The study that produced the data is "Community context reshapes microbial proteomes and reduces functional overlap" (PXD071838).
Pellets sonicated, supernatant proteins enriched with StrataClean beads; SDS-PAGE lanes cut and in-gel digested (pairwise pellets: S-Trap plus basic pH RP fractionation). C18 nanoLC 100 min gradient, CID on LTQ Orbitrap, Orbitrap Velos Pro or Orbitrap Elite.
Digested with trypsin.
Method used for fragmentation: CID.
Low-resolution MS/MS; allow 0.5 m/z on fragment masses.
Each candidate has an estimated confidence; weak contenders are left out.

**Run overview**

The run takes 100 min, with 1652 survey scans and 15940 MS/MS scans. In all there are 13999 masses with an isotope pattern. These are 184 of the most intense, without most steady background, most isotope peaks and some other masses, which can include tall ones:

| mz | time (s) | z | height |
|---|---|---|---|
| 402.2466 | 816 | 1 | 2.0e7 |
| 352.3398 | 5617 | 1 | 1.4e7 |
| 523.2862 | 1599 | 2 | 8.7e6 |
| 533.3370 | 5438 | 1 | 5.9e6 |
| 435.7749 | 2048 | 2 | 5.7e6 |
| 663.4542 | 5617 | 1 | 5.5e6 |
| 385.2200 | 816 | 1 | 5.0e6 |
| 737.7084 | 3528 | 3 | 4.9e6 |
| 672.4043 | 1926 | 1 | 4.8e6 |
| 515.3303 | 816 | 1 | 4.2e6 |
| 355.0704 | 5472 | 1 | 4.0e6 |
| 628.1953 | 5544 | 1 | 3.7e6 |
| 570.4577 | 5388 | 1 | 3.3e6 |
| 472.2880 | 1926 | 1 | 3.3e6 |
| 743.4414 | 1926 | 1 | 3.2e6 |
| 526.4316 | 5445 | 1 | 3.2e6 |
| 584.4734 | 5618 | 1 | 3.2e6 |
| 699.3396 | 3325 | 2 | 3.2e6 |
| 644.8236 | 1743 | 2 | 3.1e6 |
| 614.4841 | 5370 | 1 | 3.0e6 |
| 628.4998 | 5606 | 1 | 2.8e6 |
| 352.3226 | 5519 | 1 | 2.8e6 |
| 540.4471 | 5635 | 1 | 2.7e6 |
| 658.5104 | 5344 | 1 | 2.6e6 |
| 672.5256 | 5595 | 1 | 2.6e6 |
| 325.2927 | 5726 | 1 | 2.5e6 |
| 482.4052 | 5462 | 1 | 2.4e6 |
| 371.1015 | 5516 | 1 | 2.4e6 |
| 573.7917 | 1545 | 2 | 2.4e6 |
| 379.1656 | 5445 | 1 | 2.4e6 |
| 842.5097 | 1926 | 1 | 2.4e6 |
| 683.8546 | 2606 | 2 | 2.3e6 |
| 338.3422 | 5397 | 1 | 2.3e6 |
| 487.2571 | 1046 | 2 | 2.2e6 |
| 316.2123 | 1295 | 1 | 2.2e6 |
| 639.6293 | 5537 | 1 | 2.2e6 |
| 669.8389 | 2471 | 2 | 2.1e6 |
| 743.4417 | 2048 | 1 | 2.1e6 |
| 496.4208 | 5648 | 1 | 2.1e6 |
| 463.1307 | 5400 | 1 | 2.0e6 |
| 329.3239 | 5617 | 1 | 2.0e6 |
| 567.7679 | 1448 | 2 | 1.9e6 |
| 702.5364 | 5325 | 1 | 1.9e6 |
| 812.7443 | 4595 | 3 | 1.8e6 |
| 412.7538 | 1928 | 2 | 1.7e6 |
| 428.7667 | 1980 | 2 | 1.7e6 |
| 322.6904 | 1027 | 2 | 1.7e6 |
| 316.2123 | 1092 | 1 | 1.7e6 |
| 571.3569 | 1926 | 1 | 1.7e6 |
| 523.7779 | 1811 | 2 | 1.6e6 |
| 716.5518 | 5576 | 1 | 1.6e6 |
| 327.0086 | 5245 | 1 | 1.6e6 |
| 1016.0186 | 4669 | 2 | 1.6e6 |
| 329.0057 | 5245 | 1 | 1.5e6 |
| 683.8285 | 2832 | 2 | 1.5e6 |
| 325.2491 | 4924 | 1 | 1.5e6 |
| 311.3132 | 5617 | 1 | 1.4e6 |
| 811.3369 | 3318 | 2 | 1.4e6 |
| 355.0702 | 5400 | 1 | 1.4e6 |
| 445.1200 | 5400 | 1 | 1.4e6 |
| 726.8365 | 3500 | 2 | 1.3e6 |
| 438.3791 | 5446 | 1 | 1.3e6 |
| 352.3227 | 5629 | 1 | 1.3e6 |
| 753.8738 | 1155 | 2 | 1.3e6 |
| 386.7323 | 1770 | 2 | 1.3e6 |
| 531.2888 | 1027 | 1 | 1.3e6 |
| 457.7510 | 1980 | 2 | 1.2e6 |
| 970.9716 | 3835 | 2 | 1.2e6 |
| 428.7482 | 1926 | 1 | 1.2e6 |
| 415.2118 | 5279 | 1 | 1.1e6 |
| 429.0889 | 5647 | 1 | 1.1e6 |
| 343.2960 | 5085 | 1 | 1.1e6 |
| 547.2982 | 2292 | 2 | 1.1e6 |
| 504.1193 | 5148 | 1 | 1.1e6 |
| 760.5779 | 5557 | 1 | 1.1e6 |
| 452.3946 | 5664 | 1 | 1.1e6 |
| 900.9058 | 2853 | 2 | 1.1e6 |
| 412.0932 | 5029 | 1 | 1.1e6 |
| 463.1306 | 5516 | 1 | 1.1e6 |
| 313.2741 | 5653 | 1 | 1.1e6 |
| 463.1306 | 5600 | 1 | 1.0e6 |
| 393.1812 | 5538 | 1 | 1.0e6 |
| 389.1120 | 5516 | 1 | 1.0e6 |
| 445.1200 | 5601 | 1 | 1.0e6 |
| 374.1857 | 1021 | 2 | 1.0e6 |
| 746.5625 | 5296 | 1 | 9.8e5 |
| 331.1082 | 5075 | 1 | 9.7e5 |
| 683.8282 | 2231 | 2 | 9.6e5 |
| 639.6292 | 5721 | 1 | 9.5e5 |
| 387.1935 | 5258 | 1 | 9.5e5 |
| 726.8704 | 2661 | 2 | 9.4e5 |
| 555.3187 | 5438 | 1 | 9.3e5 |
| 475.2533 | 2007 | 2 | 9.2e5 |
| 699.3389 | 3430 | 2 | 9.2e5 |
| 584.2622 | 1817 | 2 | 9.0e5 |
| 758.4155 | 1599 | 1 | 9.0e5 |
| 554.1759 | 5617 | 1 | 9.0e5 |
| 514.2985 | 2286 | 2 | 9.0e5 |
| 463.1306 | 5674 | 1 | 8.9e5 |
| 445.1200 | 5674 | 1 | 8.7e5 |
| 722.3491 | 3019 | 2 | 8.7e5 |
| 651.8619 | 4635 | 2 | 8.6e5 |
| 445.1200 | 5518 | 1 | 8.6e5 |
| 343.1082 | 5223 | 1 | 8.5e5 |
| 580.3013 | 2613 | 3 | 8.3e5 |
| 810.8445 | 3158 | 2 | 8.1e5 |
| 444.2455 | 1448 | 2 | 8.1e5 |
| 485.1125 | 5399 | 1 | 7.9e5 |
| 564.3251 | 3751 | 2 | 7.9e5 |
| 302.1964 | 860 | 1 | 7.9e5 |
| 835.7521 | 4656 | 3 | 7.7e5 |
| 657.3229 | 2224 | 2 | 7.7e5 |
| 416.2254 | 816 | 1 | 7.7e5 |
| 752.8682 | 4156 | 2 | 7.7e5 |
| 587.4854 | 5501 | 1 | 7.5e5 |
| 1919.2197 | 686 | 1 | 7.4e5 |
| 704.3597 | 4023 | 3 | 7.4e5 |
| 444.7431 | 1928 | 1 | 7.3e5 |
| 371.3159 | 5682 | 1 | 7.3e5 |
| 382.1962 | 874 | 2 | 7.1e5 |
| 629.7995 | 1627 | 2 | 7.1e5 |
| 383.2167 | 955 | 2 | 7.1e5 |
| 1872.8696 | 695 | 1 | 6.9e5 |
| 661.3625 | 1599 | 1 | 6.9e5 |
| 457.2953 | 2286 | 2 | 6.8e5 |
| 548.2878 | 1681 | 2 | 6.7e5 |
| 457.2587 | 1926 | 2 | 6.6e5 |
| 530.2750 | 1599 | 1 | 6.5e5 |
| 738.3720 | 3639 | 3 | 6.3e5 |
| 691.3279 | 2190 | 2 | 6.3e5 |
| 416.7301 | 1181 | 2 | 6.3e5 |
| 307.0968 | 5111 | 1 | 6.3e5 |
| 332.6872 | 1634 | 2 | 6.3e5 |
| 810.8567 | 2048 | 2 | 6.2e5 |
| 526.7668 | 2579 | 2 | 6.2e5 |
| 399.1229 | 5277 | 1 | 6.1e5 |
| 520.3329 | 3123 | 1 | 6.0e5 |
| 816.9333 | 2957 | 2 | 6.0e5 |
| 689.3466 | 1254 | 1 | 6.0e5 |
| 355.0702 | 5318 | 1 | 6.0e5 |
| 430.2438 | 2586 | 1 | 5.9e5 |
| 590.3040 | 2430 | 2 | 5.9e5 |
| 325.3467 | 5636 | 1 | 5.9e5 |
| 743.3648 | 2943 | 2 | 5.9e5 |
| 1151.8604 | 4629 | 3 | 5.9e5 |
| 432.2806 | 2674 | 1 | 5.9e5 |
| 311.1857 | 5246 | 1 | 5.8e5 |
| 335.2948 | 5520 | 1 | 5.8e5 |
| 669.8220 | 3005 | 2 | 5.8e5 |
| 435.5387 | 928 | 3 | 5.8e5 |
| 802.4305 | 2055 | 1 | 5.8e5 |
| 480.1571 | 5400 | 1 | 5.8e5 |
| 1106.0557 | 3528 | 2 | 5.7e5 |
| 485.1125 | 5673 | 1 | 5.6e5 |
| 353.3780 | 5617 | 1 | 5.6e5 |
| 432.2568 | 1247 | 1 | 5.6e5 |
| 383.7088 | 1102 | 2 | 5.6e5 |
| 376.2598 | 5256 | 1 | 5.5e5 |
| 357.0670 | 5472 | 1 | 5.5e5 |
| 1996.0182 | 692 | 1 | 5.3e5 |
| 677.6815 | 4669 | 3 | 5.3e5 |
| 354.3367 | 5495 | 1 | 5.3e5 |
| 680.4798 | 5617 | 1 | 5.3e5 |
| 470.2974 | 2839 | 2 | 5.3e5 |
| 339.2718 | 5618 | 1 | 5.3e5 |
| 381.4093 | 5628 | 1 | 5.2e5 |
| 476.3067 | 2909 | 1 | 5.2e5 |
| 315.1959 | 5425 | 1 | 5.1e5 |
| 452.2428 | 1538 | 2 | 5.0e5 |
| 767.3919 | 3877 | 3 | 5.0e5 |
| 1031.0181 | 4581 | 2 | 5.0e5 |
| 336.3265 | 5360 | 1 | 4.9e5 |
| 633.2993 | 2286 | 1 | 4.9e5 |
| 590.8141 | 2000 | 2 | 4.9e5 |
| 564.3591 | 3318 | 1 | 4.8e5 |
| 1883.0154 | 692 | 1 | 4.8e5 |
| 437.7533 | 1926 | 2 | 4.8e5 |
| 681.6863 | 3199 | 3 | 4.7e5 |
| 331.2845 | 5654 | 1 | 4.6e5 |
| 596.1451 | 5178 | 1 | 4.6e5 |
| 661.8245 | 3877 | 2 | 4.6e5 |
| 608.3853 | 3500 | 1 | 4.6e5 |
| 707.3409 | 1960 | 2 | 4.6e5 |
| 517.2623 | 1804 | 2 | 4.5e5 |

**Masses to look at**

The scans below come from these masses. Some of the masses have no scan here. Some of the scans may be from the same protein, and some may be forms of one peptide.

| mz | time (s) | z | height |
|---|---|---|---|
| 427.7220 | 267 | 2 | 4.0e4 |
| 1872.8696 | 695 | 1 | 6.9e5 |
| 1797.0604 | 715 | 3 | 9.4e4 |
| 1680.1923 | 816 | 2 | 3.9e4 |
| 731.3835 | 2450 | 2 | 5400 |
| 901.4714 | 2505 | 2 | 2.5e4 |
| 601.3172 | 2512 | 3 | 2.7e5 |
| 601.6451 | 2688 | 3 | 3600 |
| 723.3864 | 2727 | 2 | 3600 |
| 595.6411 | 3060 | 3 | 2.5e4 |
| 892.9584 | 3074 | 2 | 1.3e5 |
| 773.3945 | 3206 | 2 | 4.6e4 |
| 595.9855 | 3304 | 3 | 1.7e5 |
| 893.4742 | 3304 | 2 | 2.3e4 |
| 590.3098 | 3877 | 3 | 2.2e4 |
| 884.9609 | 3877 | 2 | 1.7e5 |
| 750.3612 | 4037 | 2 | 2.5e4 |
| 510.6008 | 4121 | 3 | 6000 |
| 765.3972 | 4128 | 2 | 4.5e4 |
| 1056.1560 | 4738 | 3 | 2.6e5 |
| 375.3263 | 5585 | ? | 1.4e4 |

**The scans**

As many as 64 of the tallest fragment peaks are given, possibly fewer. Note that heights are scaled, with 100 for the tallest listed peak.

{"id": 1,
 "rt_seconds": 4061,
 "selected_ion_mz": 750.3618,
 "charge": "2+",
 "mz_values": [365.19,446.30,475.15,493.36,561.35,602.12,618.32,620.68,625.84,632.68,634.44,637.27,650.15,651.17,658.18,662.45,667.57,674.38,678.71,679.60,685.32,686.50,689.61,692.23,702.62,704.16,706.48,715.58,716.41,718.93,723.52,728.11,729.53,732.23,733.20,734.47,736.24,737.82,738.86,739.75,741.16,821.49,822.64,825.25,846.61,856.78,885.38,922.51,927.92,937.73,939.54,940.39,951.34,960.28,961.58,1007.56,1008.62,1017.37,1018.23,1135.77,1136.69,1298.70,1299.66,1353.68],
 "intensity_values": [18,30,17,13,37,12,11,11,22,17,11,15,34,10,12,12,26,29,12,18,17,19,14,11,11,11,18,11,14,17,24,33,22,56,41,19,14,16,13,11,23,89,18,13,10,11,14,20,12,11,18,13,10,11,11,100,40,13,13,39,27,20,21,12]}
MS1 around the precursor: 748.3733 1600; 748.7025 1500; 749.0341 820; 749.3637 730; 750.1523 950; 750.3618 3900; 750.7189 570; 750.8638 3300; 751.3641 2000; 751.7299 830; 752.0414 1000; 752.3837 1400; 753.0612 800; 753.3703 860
Call: NSYQWFLDEGLK (secure, 99%)
From: DNA-directed RNA polymerase subunit beta (rpoB, A0A1M5ZRY5, Butyrivibrio fibrisolvens)
Assigned peaks: 446.30: y4; 561.35: y5; 674.38: y6; 821.49: y7; 1007.56: y8; 1135.77: y9; 1298.70: y10; 650.15: y10²⁺; 365.19: b3; 493.36: b4; 939.54: b7; 1353.68: b11; 475.15: b4-H2O; 922.51: b7-NH3; 822.64: y7+i; 940.39: b7+i; 1008.62: y8+i; 1136.69: y9+i

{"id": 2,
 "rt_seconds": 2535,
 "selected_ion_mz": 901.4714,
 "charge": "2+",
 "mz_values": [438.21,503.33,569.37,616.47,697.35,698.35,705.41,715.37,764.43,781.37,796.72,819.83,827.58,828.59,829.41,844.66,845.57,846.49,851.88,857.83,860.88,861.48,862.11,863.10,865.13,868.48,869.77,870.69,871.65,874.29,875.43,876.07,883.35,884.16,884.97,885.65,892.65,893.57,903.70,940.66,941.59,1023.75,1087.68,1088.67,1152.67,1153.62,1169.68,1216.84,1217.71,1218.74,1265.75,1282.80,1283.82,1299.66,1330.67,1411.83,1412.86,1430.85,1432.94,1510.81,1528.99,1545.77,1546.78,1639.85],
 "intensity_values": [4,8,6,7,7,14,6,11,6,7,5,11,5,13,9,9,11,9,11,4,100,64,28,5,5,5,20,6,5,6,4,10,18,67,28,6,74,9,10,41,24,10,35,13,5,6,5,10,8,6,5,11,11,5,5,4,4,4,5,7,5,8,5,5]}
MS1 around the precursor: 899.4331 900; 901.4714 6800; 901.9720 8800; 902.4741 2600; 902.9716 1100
Call: QKDTLEM[Oxidation]PNLIEVQK (secure, 99%)
From: DNA-directed RNA polymerase subunit beta (rpoB, A0A1M5ZRY5, Butyrivibrio fibrisolvens)
Assigned peaks: 503.33: y4; 616.47: y5; 940.66: y8; 1087.68: y9; 1216.84: y10; 1430.85: y12; 1545.77: y13; 715.37: b6; 1299.66: b11; 1412.86: y12-H2O; 569.37: b5-NH3; 697.35: b6-H2O; 698.35: b6-NH3; 844.66: b7-H2O; 845.57: b7-NH3; 1169.68: b10-NH3; 1282.80: b11-NH3; 1411.83: b12-NH3; 1510.81: b13-NH3; 828.59: b14²⁺ or y14-H2O²⁺; 892.65: parent-H2O²⁺; 1088.67: y9+i; 1217.71: y10+i; 1283.82: b11-NH3+i; 1546.78: y13+i

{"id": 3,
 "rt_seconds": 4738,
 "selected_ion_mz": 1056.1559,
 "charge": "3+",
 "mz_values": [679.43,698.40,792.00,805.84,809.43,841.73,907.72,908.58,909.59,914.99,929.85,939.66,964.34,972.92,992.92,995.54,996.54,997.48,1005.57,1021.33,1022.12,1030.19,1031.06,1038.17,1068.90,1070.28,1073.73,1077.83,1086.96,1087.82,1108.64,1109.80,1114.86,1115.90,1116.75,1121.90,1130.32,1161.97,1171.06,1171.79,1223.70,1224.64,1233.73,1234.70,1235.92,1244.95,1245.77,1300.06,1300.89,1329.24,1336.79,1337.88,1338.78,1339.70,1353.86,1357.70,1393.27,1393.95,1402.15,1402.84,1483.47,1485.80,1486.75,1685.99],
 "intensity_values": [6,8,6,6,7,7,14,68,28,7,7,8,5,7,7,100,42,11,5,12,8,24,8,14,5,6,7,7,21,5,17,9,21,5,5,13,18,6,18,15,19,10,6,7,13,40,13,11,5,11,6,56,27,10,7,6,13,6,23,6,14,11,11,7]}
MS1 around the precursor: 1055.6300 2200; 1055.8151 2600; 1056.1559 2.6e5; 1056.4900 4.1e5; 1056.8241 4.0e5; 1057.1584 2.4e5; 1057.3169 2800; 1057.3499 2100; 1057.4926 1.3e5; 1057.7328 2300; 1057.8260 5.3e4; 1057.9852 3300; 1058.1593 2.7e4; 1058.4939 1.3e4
Relative to scan 1, this peptide measures about 1666.74 Da heavier. Shared peaks include that scan's b7 and b11. Shifted by that mass, divided by the ion's charge: scan 1's y10²⁺ to 1483.47 (y25²⁺ here).
Call: NSYQWFLDEGLKEAFDDISPIEDYSGK (secure, 99%)
From: DNA-directed RNA polymerase subunit beta (rpoB, A0A1M5ZRY5, Butyrivibrio fibrisolvens)
Assigned peaks: 698.40: y6; 908.58: y8; 995.54: y9; 1108.64: y10; 1223.70: y11; 1485.80: y13; 1685.99: y15; 907.72: y16²⁺; 1114.86: y20²⁺; 1171.06: y21²⁺; 1244.95: y22²⁺; 1337.88: y23²⁺; 1402.15: y24²⁺; 1483.47: y25²⁺; 679.43: b5; 939.66: b7; 1353.86: b11; 841.73: b14²⁺; 914.99: b15²⁺; 1030.19: b17²⁺; 1086.96: b18²⁺; 1130.32: b19²⁺; 1300.06: b22²⁺; 809.43: b6-NH3; 909.59: y8+i; 996.54: y9+i; 1109.80: y10+i; 1224.64: y11+i; 1486.75: y13+i

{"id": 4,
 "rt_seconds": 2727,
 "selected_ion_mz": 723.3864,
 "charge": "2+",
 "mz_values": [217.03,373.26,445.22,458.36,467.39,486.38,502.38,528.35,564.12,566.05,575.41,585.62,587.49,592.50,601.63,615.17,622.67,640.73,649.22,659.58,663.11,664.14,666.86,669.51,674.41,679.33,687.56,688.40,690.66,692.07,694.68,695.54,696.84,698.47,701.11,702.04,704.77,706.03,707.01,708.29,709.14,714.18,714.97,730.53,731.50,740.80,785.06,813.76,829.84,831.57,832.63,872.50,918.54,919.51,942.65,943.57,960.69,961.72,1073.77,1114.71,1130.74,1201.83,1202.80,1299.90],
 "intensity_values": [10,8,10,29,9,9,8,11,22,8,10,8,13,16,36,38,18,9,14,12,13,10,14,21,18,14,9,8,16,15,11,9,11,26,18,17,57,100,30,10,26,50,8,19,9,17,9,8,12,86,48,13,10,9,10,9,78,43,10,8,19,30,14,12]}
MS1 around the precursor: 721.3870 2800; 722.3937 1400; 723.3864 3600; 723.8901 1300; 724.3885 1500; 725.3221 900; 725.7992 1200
Call: MIAGLETPTSGQIK (secure, 99%)
From: ABC transporter (SAMN02745229_03480, A0A1M6DA52, Butyrivibrio fibrisolvens)
Assigned peaks: 445.22: y4; 730.53: y7; 831.57: y8; 960.69: y9; 1073.77: y10; 1130.74: y11; 566.05: y11²⁺; 1201.83: y12; 601.63: y12²⁺; 373.26: b4; 486.38: b5; 615.17: b6; 1299.90: b13; 942.65: y9-H2O; 698.47: b7-H2O; 458.36: a5; 587.49: a6; 714.18: parent-H2O²⁺; 731.50: y7+i; 832.63: y8+i; 961.72: y9+i; 1202.80: y12+i

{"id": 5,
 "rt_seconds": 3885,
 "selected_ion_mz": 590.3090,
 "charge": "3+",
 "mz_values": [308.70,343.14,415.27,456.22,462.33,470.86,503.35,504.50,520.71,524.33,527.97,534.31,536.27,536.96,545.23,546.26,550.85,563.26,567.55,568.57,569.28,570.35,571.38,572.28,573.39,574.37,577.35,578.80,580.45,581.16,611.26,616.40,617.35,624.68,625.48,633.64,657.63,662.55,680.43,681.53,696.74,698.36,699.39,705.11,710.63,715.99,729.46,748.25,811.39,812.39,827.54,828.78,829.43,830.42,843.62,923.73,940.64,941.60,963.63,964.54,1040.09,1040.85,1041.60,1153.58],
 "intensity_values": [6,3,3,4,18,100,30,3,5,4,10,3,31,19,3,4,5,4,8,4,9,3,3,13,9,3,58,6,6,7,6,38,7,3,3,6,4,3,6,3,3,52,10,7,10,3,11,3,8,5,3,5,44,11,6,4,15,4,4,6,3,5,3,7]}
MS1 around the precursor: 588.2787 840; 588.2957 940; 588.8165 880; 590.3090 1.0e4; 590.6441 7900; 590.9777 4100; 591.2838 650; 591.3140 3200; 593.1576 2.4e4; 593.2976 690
Against scan 2, the neutral mass is about 33.02 Da lighter. Shared peaks include scan 2's y4, y5 and y8.
Call: [Gln->pyro-Glu]-QKDTLEMPNLIEVQK (secure, 99%)
From: DNA-directed RNA polymerase subunit beta (rpoB, A0A1M5ZRY5, Butyrivibrio fibrisolvens)
Assigned peaks: 503.35: y4; 616.40: y5; 729.46: y6; 843.62: y7; 940.64: y8; 470.86: y8²⁺; 536.27: y9²⁺; 456.22: b4; 569.28: b5; 415.27: b7²⁺; 1153.58: b10; 577.35: b10²⁺; 680.43: b6-H2O; 698.36: b6 or b12²⁺; 829.43: b7 or y14²⁺; 504.50: y4+i; 570.35: b5+i; 617.35: y5+i; 681.53: b6-H2O+i; 941.60: y8+i

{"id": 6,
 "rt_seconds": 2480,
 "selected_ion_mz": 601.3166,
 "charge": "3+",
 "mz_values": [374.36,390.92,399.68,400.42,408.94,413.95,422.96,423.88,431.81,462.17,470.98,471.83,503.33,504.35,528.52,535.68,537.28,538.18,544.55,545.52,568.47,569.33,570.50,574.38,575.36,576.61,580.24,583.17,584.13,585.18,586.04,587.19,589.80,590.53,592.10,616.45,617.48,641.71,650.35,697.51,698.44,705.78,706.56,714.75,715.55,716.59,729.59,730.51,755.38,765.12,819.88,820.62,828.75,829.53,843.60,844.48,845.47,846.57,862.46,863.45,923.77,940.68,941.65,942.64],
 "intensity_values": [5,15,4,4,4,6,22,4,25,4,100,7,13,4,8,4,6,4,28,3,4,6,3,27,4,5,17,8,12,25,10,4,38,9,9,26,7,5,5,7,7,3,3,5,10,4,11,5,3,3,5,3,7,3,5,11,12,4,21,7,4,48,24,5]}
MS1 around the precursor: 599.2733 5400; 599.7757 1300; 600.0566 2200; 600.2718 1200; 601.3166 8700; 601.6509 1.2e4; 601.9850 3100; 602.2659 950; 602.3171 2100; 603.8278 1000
Same neutral mass as scan 2, in a different charge state. The peaks in common include that scan's y4, y5 and y8.
Call: QKDTLEM[Oxidation]PNLIEVQK (secure, 99%)
From: DNA-directed RNA polymerase subunit beta (rpoB, A0A1M5ZRY5, Butyrivibrio fibrisolvens)
Assigned peaks: 374.36: y3; 503.33: y4; 616.45: y5; 729.59: y6; 843.60: y7; 940.68: y8; 470.98: y8²⁺; 544.55: y9²⁺; 862.46: b7; 431.81: b7²⁺; 844.48: b7-H2O; 528.52: b9-H2O²⁺; 504.35: y4+i; 617.48: y5+i; 730.51: y6+i; 863.45: b7+i; 941.65: y8+i

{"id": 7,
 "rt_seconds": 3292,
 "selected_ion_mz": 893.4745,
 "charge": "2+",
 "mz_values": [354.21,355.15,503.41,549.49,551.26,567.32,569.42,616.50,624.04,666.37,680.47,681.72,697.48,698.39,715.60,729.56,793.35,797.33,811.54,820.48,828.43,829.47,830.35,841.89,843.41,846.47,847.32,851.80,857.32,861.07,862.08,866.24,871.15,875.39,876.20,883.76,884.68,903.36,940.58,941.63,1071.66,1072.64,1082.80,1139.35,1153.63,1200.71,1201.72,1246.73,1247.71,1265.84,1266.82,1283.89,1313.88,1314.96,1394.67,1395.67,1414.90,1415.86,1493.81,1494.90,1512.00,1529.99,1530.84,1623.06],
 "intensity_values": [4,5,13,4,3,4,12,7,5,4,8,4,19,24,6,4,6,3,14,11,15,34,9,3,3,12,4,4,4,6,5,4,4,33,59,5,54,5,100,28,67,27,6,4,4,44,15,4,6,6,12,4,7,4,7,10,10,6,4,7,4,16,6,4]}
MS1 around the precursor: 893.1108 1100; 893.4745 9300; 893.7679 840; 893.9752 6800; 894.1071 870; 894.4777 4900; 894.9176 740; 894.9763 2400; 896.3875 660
Against scan 6, this peptide measures about 15.99 Da lighter. The peaks in common include that scan's y4, y5, y6 and y8. Shifted by that mass: that scan's b7 to 846.47.
Call: QKDTLEMPNLIEVQK (secure, 99%)
From: DNA-directed RNA polymerase subunit beta (rpoB, A0A1M5ZRY5, Butyrivibrio fibrisolvens)
Assigned peaks: 503.41: y4; 616.50: y5; 729.56: y6; 940.58: y8; 1071.66: y9; 1200.71: y10; 1313.88: y11; 1414.90: y12; 1529.99: y13; 715.60: b6; 846.47: b7; 1283.89: b11; 354.21: b3-H2O; 355.15: b3-NH3; 569.42: b5-NH3; 697.48: b6-H2O; 698.39: b6-NH3; 828.43: b7-H2O; 1153.63: b10-NH3; 1265.84: b11-H2O; 1266.82: b11-NH3; 1395.67: b12-NH3; 1493.81: b13-H2O; 1494.90: b13-NH3; 811.54: b14-H2O²⁺; 820.48: b14²⁺ or y14-H2O²⁺; 829.47: y14²⁺ or b7-NH3; 884.68: parent-H2O²⁺; 847.32: b7+i; 941.63: y8+i; 1072.64: y9+i; 1201.72: y10+i; 1314.96: y11+i; 1415.86: y12+i; 1530.84: y13+i

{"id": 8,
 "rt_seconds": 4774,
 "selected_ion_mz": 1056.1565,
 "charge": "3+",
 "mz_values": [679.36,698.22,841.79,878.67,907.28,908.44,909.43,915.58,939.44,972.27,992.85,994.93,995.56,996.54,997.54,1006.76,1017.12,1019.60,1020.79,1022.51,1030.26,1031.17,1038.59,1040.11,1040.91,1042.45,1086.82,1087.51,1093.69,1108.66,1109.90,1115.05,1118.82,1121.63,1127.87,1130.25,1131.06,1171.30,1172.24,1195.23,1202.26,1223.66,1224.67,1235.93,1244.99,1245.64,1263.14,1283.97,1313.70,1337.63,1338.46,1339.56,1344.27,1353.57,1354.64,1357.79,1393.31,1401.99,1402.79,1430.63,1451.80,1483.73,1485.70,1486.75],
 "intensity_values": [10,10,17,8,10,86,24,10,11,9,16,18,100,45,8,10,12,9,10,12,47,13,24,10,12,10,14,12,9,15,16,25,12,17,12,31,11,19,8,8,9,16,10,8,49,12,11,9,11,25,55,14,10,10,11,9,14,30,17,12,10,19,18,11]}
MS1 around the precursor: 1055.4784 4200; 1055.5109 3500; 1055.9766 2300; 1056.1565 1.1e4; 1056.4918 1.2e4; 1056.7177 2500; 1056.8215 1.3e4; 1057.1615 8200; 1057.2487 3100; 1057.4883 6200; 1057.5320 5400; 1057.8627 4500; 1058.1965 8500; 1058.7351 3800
Same precursor as scan 3. The peaks in common include that scan's y9, y10, y11, y13, y21²⁺, y22²⁺, y23²⁺ and y24²⁺.
Call: NSYQWFLDEGLKEAFDDISPIEDYSGK (secure, 99%)
From: DNA-directed RNA polymerase subunit beta (rpoB, A0A1M5ZRY5, Butyrivibrio fibrisolvens)
Assigned peaks: 698.22: y6; 908.44: y8; 995.56: y9; 1108.66: y10; 1223.66: y11; 1485.70: y13; 992.85: y18²⁺; 1171.30: y21²⁺; 1244.99: y22²⁺; 1337.63: y23²⁺; 1401.99: y24²⁺; 679.36: b5; 939.44: b7; 1353.57: b11; 1030.26: b17²⁺; 1086.82: b18²⁺; 1130.25: b19²⁺; 909.43: y8+i; 996.54: y9+i; 1224.67: y11+i; 1486.75: y13+i

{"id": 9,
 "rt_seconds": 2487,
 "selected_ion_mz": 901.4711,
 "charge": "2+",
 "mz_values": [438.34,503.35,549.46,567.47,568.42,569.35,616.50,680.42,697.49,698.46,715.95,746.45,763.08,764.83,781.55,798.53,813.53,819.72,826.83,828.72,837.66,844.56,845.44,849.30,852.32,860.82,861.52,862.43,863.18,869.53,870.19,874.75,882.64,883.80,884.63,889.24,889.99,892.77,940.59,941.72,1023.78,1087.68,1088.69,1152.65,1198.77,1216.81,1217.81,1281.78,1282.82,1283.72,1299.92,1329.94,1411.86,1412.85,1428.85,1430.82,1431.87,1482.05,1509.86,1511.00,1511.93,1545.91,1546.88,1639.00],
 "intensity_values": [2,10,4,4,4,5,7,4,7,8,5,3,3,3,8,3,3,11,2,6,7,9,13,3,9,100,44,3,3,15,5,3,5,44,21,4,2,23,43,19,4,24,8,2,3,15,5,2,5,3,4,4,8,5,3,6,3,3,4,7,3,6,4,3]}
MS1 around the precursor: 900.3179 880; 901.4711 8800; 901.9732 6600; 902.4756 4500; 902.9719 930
Same neutral mass as scan 6, at another charge and at about the same time. Shared peaks include that scan's y4, y5 and y8.
Call: QKDTLEM[Oxidation]PNLIEVQK (secure, 99%)
From: DNA-directed RNA polymerase subunit beta (rpoB, A0A1M5ZRY5, Butyrivibrio fibrisolvens)
Assigned peaks: 503.35: y4; 616.50: y5; 940.59: y8; 1087.68: y9; 1216.81: y10; 1329.94: y11; 1430.82: y12; 715.95: y12²⁺; 1545.91: y13; 837.66: y14²⁺; 1428.85: b12; 1198.77: y10-H2O; 568.42: b5-H2O; 569.35: b5-NH3; 697.49: b6-H2O; 698.46: b6-NH3; 844.56: b7-H2O; 845.44: b7-NH3; 1281.78: b11-H2O; 1282.82: b11-NH3; 1411.86: b12-NH3; 1509.86: b13-H2O; 1639.00: b14-NH3; 819.72: b14-H2O²⁺; 892.77: parent-H2O²⁺; 941.72: y8+i; 1088.69: y9+i; 1217.81: y10+i; 1283.72: b11-NH3+i; 1431.87: y12+i; 1546.88: y13+i

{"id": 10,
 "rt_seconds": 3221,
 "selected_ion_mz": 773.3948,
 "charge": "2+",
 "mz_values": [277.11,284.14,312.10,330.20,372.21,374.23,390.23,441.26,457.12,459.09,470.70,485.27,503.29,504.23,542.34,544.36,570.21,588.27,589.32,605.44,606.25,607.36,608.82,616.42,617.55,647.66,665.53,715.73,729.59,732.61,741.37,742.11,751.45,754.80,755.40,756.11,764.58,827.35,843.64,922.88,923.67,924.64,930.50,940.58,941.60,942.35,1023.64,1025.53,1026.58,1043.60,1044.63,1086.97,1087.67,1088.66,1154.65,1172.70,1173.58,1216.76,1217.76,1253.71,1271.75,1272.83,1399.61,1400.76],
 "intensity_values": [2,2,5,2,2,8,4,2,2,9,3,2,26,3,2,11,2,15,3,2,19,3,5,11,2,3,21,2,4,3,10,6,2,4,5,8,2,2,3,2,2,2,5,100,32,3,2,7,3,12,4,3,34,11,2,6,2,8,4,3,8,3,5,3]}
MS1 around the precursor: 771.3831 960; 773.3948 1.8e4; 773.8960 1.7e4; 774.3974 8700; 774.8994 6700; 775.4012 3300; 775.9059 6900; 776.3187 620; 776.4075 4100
Compared with scan 9, the neutral mass is about 256.15 Da lighter. The peaks in common include that scan's y4, y5, y8, y9 and y10. Moved by the same mass: scan 9's b12 to 1172.70 (b10 here).
Call: DTLEM[Oxidation]PNLIEVQK (secure, 99%)
From: DNA-directed RNA polymerase subunit beta (rpoB, A0A1M5ZRY5, Butyrivibrio fibrisolvens)
Assigned peaks: 374.23: y3; 503.29: y4; 616.42: y5; 729.59: y6; 843.64: y7; 940.58: y8; 1087.67: y9; 544.36: y9²⁺; 1216.76: y10; 608.82: y10²⁺; 665.53: y11²⁺; 330.20: b3; 459.09: b4; 606.25: b5; 930.50: b8; 1043.60: b9; 1172.70: b10; 1271.75: b11; 1399.61: b12; 485.27: y4-H2O; 923.67: y8-NH3; 441.26: b4-H2O; 588.27: b5-H2O; 1025.53: b9-H2O; 1154.65: b10-H2O; 1253.71: b11-H2O; 504.23: y4+i; 589.32: b5-H2O+i; 607.36: b5+i; 617.55: y5+i; 941.60: y8+i; 1044.63: b9+i; 1088.66: y9+i; 1173.58: b10+i; 1217.76: y10+i; 1272.83: b11+i; 1400.76: b12+i

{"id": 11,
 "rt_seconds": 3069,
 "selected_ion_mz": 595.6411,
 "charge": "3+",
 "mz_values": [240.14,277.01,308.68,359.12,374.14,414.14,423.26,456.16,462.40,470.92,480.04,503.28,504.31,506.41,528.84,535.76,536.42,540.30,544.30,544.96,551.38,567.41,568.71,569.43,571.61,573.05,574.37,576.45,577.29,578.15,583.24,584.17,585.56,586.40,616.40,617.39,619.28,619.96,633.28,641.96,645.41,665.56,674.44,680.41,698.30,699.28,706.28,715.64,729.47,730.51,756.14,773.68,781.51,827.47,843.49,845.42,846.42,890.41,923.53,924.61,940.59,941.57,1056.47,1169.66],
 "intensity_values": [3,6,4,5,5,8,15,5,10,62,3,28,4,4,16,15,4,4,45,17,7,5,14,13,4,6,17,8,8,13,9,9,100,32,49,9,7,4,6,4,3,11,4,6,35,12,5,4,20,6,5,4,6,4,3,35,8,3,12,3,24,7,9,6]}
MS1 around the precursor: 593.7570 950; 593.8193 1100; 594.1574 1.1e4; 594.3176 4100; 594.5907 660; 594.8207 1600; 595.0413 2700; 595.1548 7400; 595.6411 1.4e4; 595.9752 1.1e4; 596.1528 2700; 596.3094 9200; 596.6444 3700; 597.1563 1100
Compared with scan 5, the neutral mass is about 16.00 Da heavier. Shared peaks include scan 5's b4, b5, y4, y5, y6, y7, y8 and y8²⁺. Shifted by that mass, divided by the ion's charge: that scan's b7²⁺ to 423.26, b10 to 1169.66, b10²⁺ to 585.56, y9²⁺ to 544.30.
Call: [Gln->pyro-Glu]-QKDTLEM[Oxidation]PNLIEVQK (secure, 99%)
From: DNA-directed RNA polymerase subunit beta (rpoB, A0A1M5ZRY5, Butyrivibrio fibrisolvens)
Assigned peaks: 374.14: y3; 503.28: y4; 616.40: y5; 308.68: y5²⁺; 729.47: y6; 843.49: y7; 940.59: y8; 470.92: y8²⁺; 544.30: y9²⁺; 665.56: y11²⁺; 240.14: b2; 456.16: b4; 569.43: b5; 698.30: b6; 845.42: b7; 423.26: b7²⁺; 1056.47: b9; 528.84: b9²⁺; 1169.66: b10; 585.56: b10²⁺; 641.96: b11²⁺; 706.28: b12²⁺; 756.14: b13²⁺; 923.53: y8-NH3; 551.38: b5-H2O; 680.41: b6-H2O; 827.47: b7-H2O; 535.76: y9-NH3²⁺ or y9-H2O²⁺; 504.31: y4+i; 617.39: y5+i; 699.28: b6+i; 730.51: y6+i; 846.42: b7+i; 924.61: y8-NH3+i; 941.57: y8+i

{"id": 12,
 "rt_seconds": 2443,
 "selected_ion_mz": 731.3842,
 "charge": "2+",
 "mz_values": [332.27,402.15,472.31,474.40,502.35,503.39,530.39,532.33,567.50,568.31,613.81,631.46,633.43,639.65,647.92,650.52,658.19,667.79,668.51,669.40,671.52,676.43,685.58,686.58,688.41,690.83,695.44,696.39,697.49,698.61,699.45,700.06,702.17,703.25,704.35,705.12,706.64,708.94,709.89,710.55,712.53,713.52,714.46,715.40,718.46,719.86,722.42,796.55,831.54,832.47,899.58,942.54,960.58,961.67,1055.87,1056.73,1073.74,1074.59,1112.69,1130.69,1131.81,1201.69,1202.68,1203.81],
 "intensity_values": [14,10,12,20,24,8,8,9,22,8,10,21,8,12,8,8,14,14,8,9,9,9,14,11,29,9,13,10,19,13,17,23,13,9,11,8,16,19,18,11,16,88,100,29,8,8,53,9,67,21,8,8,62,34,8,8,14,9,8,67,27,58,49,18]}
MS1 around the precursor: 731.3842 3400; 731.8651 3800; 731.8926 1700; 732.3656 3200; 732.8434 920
Relative to scan 4, the neutral mass is about 16.00 Da heavier. Recurring here: that scan's y8, y9, y10, y11 and y12. Shifted by that mass: that scan's b5 to 502.35, b6 to 631.46.
Call: M[Oxidation]IAGLETPTSGQIK (secure, 99%)
From: ABC transporter (SAMN02745229_03480, A0A1M6DA52, Butyrivibrio fibrisolvens)
Assigned peaks: 532.33: y5; 633.43: y6; 831.54: y8; 960.58: y9; 1073.74: y10; 1130.69: y11; 1201.69: y12; 332.27: b3; 502.35: b5; 631.46: b6; 942.54: y9-H2O; 1112.69: y11-H2O; 714.46: b7-H2O; 474.40: a5; 722.42: parent-H2O²⁺; 503.39: b5+i; 715.40: b7-H2O+i; 832.47: y8+i; 961.67: y9+i; 1131.81: y11+i

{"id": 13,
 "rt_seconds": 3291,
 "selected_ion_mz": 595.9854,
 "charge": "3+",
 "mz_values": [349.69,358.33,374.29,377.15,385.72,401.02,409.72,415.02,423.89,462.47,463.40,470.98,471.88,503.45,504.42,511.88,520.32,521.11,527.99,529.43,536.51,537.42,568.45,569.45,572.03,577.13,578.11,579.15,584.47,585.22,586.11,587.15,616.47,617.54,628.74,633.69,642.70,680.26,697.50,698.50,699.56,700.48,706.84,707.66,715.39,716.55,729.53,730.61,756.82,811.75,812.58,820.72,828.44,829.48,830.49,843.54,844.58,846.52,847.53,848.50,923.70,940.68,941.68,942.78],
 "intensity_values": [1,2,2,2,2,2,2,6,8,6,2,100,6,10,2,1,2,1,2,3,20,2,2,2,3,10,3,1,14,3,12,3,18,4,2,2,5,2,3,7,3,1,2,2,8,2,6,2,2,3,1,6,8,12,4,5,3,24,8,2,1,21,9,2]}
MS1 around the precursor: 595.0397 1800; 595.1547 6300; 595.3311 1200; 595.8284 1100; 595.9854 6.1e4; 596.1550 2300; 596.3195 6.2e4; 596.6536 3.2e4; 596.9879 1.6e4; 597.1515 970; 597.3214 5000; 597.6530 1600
Same neutral mass as scan 7, in a different charge state and at about the same time. Recurring here: scan 7's b6, b7, y4, y5, y6 and y8.
Call: QKDTLEMPNLIEVQK (secure, 99%)
From: DNA-directed RNA polymerase subunit beta (rpoB, A0A1M5ZRY5, Butyrivibrio fibrisolvens)
Assigned peaks: 374.29: y3; 503.45: y4; 616.47: y5; 729.53: y6; 843.54: y7; 940.68: y8; 470.98: y8²⁺; 536.51: y9²⁺; 715.39: b6; 846.52: b7; 423.89: b7²⁺; 529.43: b9²⁺; 586.11: b10²⁺; 568.45: b5-H2O; 828.44: b7-H2O; 577.13: b10-H2O²⁺; 829.48: y14²⁺ or b7-NH3; 504.42: y4+i; 617.54: y5+i; 716.55: b6+i; 730.61: y6+i; 844.58: y7+i; 847.53: b7+i; 941.68: y8+i

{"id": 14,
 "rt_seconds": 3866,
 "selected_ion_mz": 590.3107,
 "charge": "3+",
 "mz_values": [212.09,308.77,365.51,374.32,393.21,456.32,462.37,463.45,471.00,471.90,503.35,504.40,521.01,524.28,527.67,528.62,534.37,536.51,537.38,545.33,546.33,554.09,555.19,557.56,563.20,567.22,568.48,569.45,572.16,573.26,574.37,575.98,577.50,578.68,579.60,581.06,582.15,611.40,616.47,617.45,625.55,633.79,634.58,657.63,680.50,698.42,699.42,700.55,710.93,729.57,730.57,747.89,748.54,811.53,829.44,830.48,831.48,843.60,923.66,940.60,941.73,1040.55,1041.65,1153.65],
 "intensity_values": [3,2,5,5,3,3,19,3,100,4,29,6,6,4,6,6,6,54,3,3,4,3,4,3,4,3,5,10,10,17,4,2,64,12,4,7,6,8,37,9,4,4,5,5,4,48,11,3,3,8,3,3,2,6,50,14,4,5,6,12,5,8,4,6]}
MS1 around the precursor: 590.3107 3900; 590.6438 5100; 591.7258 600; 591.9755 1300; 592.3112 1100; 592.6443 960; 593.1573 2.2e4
Same precursor as scan 5 and at about the same time. Recurring here: scan 5's b10²⁺, y4, y5, y6, y7, y8, y8²⁺ and y9²⁺.
Call: [Gln->pyro-Glu]-QKDTLEMPNLIEVQK (secure, 99%)
From: DNA-directed RNA polymerase subunit beta (rpoB, A0A1M5ZRY5, Butyrivibrio fibrisolvens)
Assigned peaks: 374.32: y3; 503.35: y4; 616.47: y5; 308.77: y5²⁺; 729.57: y6; 843.60: y7; 940.60: y8; 471.00: y8²⁺; 536.51: y9²⁺; 657.63: y11²⁺; 456.32: b4; 569.45: b5; 1040.55: b9; 521.01: b9²⁺; 1153.65: b10; 577.50: b10²⁺; 698.42: b6 or b12²⁺; 829.44: b7 or y14²⁺; 504.40: y4+i; 617.45: y5+i; 730.57: y6+i; 941.73: y8+i; 1041.65: b9+i

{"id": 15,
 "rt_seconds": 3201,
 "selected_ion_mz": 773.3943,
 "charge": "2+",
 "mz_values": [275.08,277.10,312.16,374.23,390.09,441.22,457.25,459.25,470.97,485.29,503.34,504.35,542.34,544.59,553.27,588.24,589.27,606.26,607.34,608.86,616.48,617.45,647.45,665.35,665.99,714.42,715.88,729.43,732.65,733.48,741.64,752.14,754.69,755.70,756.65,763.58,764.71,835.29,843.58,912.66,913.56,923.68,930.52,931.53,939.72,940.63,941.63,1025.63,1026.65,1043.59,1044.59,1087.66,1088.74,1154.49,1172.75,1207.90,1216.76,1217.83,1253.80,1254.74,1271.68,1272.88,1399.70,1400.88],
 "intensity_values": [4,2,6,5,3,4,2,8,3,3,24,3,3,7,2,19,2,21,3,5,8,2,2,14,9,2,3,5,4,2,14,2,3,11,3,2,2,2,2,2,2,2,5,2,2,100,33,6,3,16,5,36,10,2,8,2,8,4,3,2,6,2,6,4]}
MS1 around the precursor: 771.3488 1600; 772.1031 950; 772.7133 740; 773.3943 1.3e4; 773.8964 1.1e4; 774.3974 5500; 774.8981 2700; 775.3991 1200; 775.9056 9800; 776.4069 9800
The same precursor as scan 10 and at about the same time. Shared peaks include scan 10's y6, y7, y8, y9, y9²⁺, y10, y10²⁺ and y11²⁺.
Call: DTLEM[Oxidation]PNLIEVQK (secure, 99%)
From: DNA-directed RNA polymerase subunit beta (rpoB, A0A1M5ZRY5, Butyrivibrio fibrisolvens)
Assigned peaks: 275.08: y2; 374.23: y3; 503.34: y4; 616.48: y5; 729.43: y6; 843.58: y7; 940.63: y8; 470.97: y8²⁺; 1087.66: y9; 544.59: y9²⁺; 1216.76: y10; 608.86: y10²⁺; 665.35: y11²⁺; 459.25: b4; 606.26: b5; 930.52: b8; 1043.59: b9; 1172.75: b10; 1271.68: b11; 1399.70: b12; 485.29: y4-H2O; 312.16: b3-H2O; 441.22: b4-H2O; 588.24: b5-H2O; 913.56: b8-NH3; 1025.63: b9-H2O; 1253.80: b11-H2O; 504.35: y4+i; 607.34: b5+i; 617.45: y5+i; 931.53: b8+i; 941.63: y8+i; 1044.59: b9+i; 1088.74: y9+i; 1217.83: y10+i; 1400.88: b12+i

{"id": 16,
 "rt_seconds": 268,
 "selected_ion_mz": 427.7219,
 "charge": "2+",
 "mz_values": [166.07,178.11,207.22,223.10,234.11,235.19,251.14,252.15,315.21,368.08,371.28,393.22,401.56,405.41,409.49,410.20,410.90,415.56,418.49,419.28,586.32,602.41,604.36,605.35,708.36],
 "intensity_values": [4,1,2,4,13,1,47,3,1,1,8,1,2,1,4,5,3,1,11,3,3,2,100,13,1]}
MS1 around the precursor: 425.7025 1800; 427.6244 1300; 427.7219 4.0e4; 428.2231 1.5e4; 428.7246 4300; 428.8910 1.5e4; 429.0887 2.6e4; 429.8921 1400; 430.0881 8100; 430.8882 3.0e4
Call: IHPTGSDK (favoured, 80%); something unlisted (outside chance, 20%)
From: DNA-directed RNA polymerase subunit beta (rpoB, A0A1M5ZRY5, Butyrivibrio fibrisolvens), if the peptide is right
Assigned peaks: 604.36: y6; 371.28: y7²⁺; 251.14: b2; 708.36: b7; 586.32: y6-H2O; 234.11: b2-NH3; 223.10: a2; 418.49: parent-H2O²⁺; 605.35: y6+i

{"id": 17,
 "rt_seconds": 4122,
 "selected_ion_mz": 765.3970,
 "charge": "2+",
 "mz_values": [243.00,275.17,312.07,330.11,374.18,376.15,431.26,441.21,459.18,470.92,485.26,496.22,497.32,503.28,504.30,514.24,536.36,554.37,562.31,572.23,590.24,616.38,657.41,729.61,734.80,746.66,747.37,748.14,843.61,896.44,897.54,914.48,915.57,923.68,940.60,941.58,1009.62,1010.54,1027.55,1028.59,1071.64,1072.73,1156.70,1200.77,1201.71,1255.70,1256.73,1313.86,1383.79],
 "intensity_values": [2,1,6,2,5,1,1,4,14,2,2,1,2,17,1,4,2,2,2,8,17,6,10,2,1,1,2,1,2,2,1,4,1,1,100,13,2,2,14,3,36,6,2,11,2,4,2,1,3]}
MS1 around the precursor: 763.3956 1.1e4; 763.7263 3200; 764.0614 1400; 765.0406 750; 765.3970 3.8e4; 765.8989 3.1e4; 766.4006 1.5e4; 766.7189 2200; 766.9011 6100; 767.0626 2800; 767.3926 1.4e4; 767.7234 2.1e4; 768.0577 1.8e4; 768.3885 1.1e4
Relative to scan 15, this peptide measures about 15.99 Da lighter. Recurring here: scan 15's b4, y3, y4, y5, y7 and y8. Shifted by that mass: that scan's b5 to 590.24, b8 to 914.48, b9 to 1027.55, b10 to 1156.70, b11 to 1255.70.
Call: DTLEMPNLIEVQK (secure, 99%)
From: DNA-directed RNA polymerase subunit beta (rpoB, A0A1M5ZRY5, Butyrivibrio fibrisolvens)
Assigned peaks: 374.18: y3; 503.28: y4; 616.38: y5; 843.61: y7; 940.60: y8; 1071.64: y9; 536.36: y9²⁺; 1200.77: y10; 657.41: y11²⁺; 459.18: b4; 590.24: b5; 914.48: b8; 1027.55: b9; 1156.70: b10; 1255.70: b11; 1383.79: b12; 485.26: y4-H2O; 312.07: b3-H2O; 441.21: b4-H2O; 572.23: b5-H2O; 504.30: y4+i; 915.57: b8+i; 941.58: y8+i; 1028.59: b9+i; 1072.73: y9+i; 1201.71: y10+i; 1256.73: b11+i

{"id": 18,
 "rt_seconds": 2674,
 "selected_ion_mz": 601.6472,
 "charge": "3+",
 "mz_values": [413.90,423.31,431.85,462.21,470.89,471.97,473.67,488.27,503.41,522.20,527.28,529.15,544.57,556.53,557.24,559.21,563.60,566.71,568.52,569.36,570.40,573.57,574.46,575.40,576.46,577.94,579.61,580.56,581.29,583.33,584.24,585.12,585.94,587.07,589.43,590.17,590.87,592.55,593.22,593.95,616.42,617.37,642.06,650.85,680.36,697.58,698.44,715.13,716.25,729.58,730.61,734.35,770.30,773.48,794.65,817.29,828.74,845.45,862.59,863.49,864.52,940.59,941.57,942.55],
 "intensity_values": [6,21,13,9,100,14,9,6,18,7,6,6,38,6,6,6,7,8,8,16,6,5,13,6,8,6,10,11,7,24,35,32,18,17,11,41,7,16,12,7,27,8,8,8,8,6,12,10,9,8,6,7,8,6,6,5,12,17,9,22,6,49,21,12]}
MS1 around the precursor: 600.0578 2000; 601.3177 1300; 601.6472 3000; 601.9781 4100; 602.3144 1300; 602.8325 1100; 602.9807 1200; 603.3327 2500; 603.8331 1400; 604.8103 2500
Compared with scan 2, the neutral mass is about 0.99 Da heavier. Recurring here: scan 2's y4, y5 and y8.
Call: Q[Deamidated]KDTLEM[Oxidation]PNLIEVQK (favoured, 80%); QKDTLEM[Oxidation]PNLIEVQK at M+1 (outside chance, 5%); QKDTLEM[Oxidation]PN[Deamidated]LIEVQK (outside chance, 5%)
From: DNA-directed RNA polymerase subunit beta (rpoB, A0A1M5ZRY5, Butyrivibrio fibrisolvens)
Assigned peaks, assuming the first: 503.41: y4; 616.42: y5; 729.58: y6; 940.59: y8; 470.89: y8²⁺; 544.57: y9²⁺; 773.48: y13²⁺; 863.49: b7; 650.85: b11²⁺; 569.36: b5-H2O; 698.44: b6-H2O; 642.06: b11-H2O²⁺; 617.37: y5+i; 864.52: b7+i; 941.57: y8+i

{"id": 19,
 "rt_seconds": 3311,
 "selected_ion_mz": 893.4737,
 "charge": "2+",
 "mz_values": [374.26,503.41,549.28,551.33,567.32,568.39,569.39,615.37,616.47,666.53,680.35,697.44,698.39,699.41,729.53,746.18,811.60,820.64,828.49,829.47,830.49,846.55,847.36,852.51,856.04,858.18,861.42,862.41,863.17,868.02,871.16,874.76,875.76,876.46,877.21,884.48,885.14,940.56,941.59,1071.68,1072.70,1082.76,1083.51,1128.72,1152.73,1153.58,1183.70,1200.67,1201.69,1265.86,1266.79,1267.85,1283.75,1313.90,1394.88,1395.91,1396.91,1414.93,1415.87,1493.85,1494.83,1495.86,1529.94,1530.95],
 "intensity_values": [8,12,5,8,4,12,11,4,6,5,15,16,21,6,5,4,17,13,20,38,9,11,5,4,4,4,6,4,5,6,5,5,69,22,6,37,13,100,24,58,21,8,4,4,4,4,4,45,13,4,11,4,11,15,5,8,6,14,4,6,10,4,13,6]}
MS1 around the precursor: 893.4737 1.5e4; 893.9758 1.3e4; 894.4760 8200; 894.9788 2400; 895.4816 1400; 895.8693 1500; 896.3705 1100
Same neutral mass as scan 13, in a different charge state and at about the same time. Recurring here: that scan's b7, y3, y4, y5, y6 and y8.
Call: QKDTLEMPNLIEVQK (secure, 99%)
From: DNA-directed RNA polymerase subunit beta (rpoB, A0A1M5ZRY5, Butyrivibrio fibrisolvens)
Assigned peaks: 374.26: y3; 503.41: y4; 616.47: y5; 729.53: y6; 940.56: y8; 1071.68: y9; 1200.67: y10; 1313.90: y11; 1414.93: y12; 1529.94: y13; 846.55: b7; 1283.75: b11; 1183.70: y10-NH3; 568.39: b5-H2O; 697.44: b6-H2O; 698.39: b6-NH3; 828.49: b7-H2O; 1152.73: b10-H2O; 1265.86: b11-H2O; 1266.79: b11-NH3; 1394.88: b12-H2O; 1493.85: b13-H2O; 1494.83: b13-NH3; 820.64: b14²⁺ or y14-H2O²⁺; 829.47: y14²⁺ or b7-NH3; 884.48: parent-H2O²⁺; 699.41: b6-NH3+i; 847.36: b7+i; 941.59: y8+i; 1072.70: y9+i; 1201.69: y10+i; 1267.85: b11-NH3+i; 1415.87: y12+i; 1495.86: b13-NH3+i; 1530.95: y13+i

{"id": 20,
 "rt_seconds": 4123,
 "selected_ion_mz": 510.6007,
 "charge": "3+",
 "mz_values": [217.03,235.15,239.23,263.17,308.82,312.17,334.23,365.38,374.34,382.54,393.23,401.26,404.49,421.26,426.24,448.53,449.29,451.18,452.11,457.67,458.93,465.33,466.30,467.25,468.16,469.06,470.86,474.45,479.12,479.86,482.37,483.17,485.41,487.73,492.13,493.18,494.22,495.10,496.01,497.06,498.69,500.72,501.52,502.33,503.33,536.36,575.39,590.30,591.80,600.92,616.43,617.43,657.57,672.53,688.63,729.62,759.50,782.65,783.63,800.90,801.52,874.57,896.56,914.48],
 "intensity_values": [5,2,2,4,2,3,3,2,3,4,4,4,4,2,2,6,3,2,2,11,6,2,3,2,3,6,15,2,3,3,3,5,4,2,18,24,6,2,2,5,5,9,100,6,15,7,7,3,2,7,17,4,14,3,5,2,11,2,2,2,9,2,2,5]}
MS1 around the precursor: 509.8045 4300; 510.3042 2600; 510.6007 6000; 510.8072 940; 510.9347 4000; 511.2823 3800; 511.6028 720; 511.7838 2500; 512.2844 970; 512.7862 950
The same neutral mass as scan 17, in a different charge state and at about the same time. Shared peaks include scan 17's b5, b8, y3, y4, y5, y9²⁺ and y11²⁺.
Call: DTLEMPNLIEVQK (secure, 99%)
From: DNA-directed RNA polymerase subunit beta (rpoB, A0A1M5ZRY5, Butyrivibrio fibrisolvens)
Assigned peaks: 374.34: y3; 503.33: y4; 616.43: y5; 729.62: y6; 365.38: y6²⁺; 470.86: y8²⁺; 536.36: y9²⁺; 600.92: y10²⁺; 657.57: y11²⁺; 217.03: b2; 590.30: b5; 801.52: b7; 914.48: b8; 457.67: b8²⁺; 312.17: b3-H2O; 617.43: y5+i

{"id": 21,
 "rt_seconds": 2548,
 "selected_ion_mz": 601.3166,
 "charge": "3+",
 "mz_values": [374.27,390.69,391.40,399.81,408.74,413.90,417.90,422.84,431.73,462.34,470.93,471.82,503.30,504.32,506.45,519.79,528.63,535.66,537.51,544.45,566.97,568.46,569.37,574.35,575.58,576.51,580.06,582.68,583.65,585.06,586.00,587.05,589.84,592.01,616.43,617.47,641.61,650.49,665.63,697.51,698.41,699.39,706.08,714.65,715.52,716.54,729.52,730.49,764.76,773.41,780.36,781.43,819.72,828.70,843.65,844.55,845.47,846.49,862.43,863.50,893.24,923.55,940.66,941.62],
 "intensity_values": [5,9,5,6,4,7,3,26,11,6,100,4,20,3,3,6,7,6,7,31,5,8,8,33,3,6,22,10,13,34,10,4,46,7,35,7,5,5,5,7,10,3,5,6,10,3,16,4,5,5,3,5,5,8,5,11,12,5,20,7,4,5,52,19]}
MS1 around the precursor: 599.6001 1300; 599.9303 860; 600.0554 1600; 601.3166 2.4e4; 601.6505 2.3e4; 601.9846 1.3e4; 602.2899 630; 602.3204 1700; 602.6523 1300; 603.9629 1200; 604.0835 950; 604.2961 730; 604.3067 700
Same precursor as scan 6. Recurring here: that scan's b7²⁺, y3, y4, y5, y6, y8, y8²⁺ and y9²⁺.
Call: QKDTLEM[Oxidation]PNLIEVQK (secure, 99%)
From: DNA-directed RNA polymerase subunit beta (rpoB, A0A1M5ZRY5, Butyrivibrio fibrisolvens)
Assigned peaks: 374.27: y3; 503.30: y4; 616.43: y5; 729.52: y6; 940.66: y8; 470.93: y8²⁺; 544.45: y9²⁺; 773.41: y13²⁺; 862.43: b7; 431.73: b7²⁺; 569.37: b5-NH3; 698.41: b6-NH3; 845.47: b7-NH3; 585.06: b10-H2O²⁺; 828.70: b14²⁺ or y14-H2O²⁺; 504.32: y4+i; 617.47: y5+i; 699.39: b6-NH3+i; 730.49: y6+i; 846.49: b7-NH3+i; 863.50: b7+i; 941.62: y8+i

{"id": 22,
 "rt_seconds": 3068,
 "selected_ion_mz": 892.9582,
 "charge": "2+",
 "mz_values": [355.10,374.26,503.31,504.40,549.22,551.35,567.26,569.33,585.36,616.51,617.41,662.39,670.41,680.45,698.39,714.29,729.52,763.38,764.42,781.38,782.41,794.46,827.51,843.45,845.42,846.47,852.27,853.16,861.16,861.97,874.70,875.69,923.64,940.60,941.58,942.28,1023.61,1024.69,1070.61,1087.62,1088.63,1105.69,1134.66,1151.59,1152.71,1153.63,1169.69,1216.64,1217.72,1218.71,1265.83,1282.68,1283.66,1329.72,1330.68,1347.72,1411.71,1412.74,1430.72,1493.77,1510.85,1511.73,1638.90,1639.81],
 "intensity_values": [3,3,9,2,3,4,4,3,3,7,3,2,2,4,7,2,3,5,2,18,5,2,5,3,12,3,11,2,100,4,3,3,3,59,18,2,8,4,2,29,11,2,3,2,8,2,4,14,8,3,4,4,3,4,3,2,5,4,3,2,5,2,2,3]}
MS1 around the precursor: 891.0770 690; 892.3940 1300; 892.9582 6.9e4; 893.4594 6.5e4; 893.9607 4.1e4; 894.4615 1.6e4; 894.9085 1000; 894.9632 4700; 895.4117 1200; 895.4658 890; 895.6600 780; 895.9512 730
The same neutral mass as scan 11, in a different charge state and at about the same time. The peaks in common include that scan's b7, b10, y3, y4, y5, y6, y7 and y8.
Call: [Gln->pyro-Glu]-QKDTLEM[Oxidation]PNLIEVQK (secure, 99%)
From: DNA-directed RNA polymerase subunit beta (rpoB, A0A1M5ZRY5, Butyrivibrio fibrisolvens)
Assigned peaks: 374.26: y3; 503.31: y4; 616.51: y5; 729.52: y6; 843.45: y7; 940.60: y8; 1087.62: y9; 1216.64: y10; 1329.72: y11; 1430.72: y12; 355.10: b3; 569.33: b5; 698.39: b6; 845.42: b7; 1169.69: b10; 1282.68: b11; 1411.71: b12; 1510.85: b13; 1638.90: b14; 923.64: y8-NH3; 1070.61: y9-NH3; 551.35: b5-H2O; 680.45: b6-H2O; 827.51: b7-H2O; 1151.59: b10-H2O; 1152.71: b10-NH3; 1493.77: b13-NH3; 670.41: a6; 504.40: y4+i; 617.41: y5+i; 846.47: b7+i; 941.58: y8+i; 1088.63: y9+i; 1153.63: b10-NH3+i; 1217.72: y10+i; 1283.66: b11+i; 1330.68: y11+i; 1511.73: b13+i

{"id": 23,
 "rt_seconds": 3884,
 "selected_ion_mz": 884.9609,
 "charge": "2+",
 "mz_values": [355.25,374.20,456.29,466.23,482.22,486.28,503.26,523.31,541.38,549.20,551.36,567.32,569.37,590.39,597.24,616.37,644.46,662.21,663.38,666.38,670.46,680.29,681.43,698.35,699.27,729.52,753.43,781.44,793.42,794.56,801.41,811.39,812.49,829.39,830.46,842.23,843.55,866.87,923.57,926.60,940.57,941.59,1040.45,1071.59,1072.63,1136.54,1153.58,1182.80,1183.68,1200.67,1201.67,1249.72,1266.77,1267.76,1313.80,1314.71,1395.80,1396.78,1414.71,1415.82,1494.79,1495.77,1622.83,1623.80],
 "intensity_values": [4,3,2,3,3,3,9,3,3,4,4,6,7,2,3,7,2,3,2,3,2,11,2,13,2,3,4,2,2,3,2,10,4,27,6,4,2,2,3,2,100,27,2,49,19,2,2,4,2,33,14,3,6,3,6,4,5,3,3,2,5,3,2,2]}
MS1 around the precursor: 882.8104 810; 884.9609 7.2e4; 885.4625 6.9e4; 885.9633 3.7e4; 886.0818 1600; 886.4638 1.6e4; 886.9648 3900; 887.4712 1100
The same neutral mass as scan 5, in a different charge state and at about the same time. Recurring here: that scan's b4, b5, b10, y4, y5, y6, y7 and y8.
Call: [Gln->pyro-Glu]-QKDTLEMPNLIEVQK (secure, 99%)
From: DNA-directed RNA polymerase subunit beta (rpoB, A0A1M5ZRY5, Butyrivibrio fibrisolvens)
Assigned peaks: 374.20: y3; 503.26: y4; 616.37: y5; 729.52: y6; 843.55: y7; 940.57: y8; 1071.59: y9; 1200.67: y10; 1313.80: y11; 1414.71: y12; 355.25: b3; 456.29: b4; 569.37: b5; 698.35: b6; 829.39: b7; 926.60: b8; 1040.45: b9; 1153.58: b10; 1266.77: b11; 1395.80: b12; 1494.79: b13; 1622.83: b14; 486.28: y4-NH3; 923.57: y8-NH3; 551.36: b5-H2O; 680.29: b6-H2O; 811.39: b7-H2O; 1136.54: b10-NH3; 1249.72: b11-NH3; 541.38: a5; 801.41: a7; 699.27: b6+i; 830.46: b7+i; 941.59: y8+i; 1072.63: y9+i; 1201.67: y10+i; 1267.76: b11+i; 1314.71: y11+i; 1415.82: y12+i; 1495.77: b13+i; 1623.80: b14+i

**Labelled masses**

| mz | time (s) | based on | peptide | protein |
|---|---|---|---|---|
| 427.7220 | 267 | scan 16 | IHPTGSDK (uncertain) | rpoB, if the peptide is right |
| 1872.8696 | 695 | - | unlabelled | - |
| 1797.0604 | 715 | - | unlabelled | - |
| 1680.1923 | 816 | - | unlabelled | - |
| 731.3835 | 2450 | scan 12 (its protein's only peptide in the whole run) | M[Oxidation]IAGLETPTSGQIK | ABC transporter (A0A1M6DA52) (rests on one peptide) |
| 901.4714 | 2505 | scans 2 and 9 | QKDTLEM[Oxidation]PNLIEVQK | rpoB |
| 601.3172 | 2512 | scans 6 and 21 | QKDTLEM[Oxidation]PNLIEVQK | rpoB |
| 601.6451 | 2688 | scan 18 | Q[Deamidated]KDTLEM[Oxidation]PNLIEVQK (modification uncertain) | rpoB |
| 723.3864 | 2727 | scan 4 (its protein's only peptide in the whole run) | MIAGLETPTSGQIK | ABC transporter (A0A1M6DA52) (rests on one peptide) |
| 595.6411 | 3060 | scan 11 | [Gln->pyro-Glu]-QKDTLEM[Oxidation]PNLIEVQK | rpoB |
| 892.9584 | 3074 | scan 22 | [Gln->pyro-Glu]-QKDTLEM[Oxidation]PNLIEVQK | rpoB |
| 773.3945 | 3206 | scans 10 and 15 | DTLEM[Oxidation]PNLIEVQK | rpoB |
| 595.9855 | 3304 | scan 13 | QKDTLEMPNLIEVQK | rpoB |
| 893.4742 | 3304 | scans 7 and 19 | QKDTLEMPNLIEVQK | rpoB |
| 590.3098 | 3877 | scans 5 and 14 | [Gln->pyro-Glu]-QKDTLEMPNLIEVQK | rpoB |
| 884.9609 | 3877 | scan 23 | [Gln->pyro-Glu]-QKDTLEMPNLIEVQK | rpoB |
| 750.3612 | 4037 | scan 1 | NSYQWFLDEGLK | rpoB |
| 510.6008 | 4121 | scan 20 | DTLEMPNLIEVQK | rpoB |
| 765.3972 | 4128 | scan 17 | DTLEMPNLIEVQK | rpoB |
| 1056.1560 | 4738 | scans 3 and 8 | NSYQWFLDEGLKEAFDDISPIEDYSGK | rpoB |
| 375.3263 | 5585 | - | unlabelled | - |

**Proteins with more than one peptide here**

- Scans 1, 2, 3, 5, 6, 7, 8, 9, 10, 11, 13, 14, 15, 17, 18, 19, 20, 21, 22 and 23: 4 peptides of DNA-directed RNA polymerase subunit beta (rpoB, A0A1M5ZRY5, Butyrivibrio fibrisolvens). These scans cover residues 22-63 of its 1289 residues. Scan 16 may belong here too.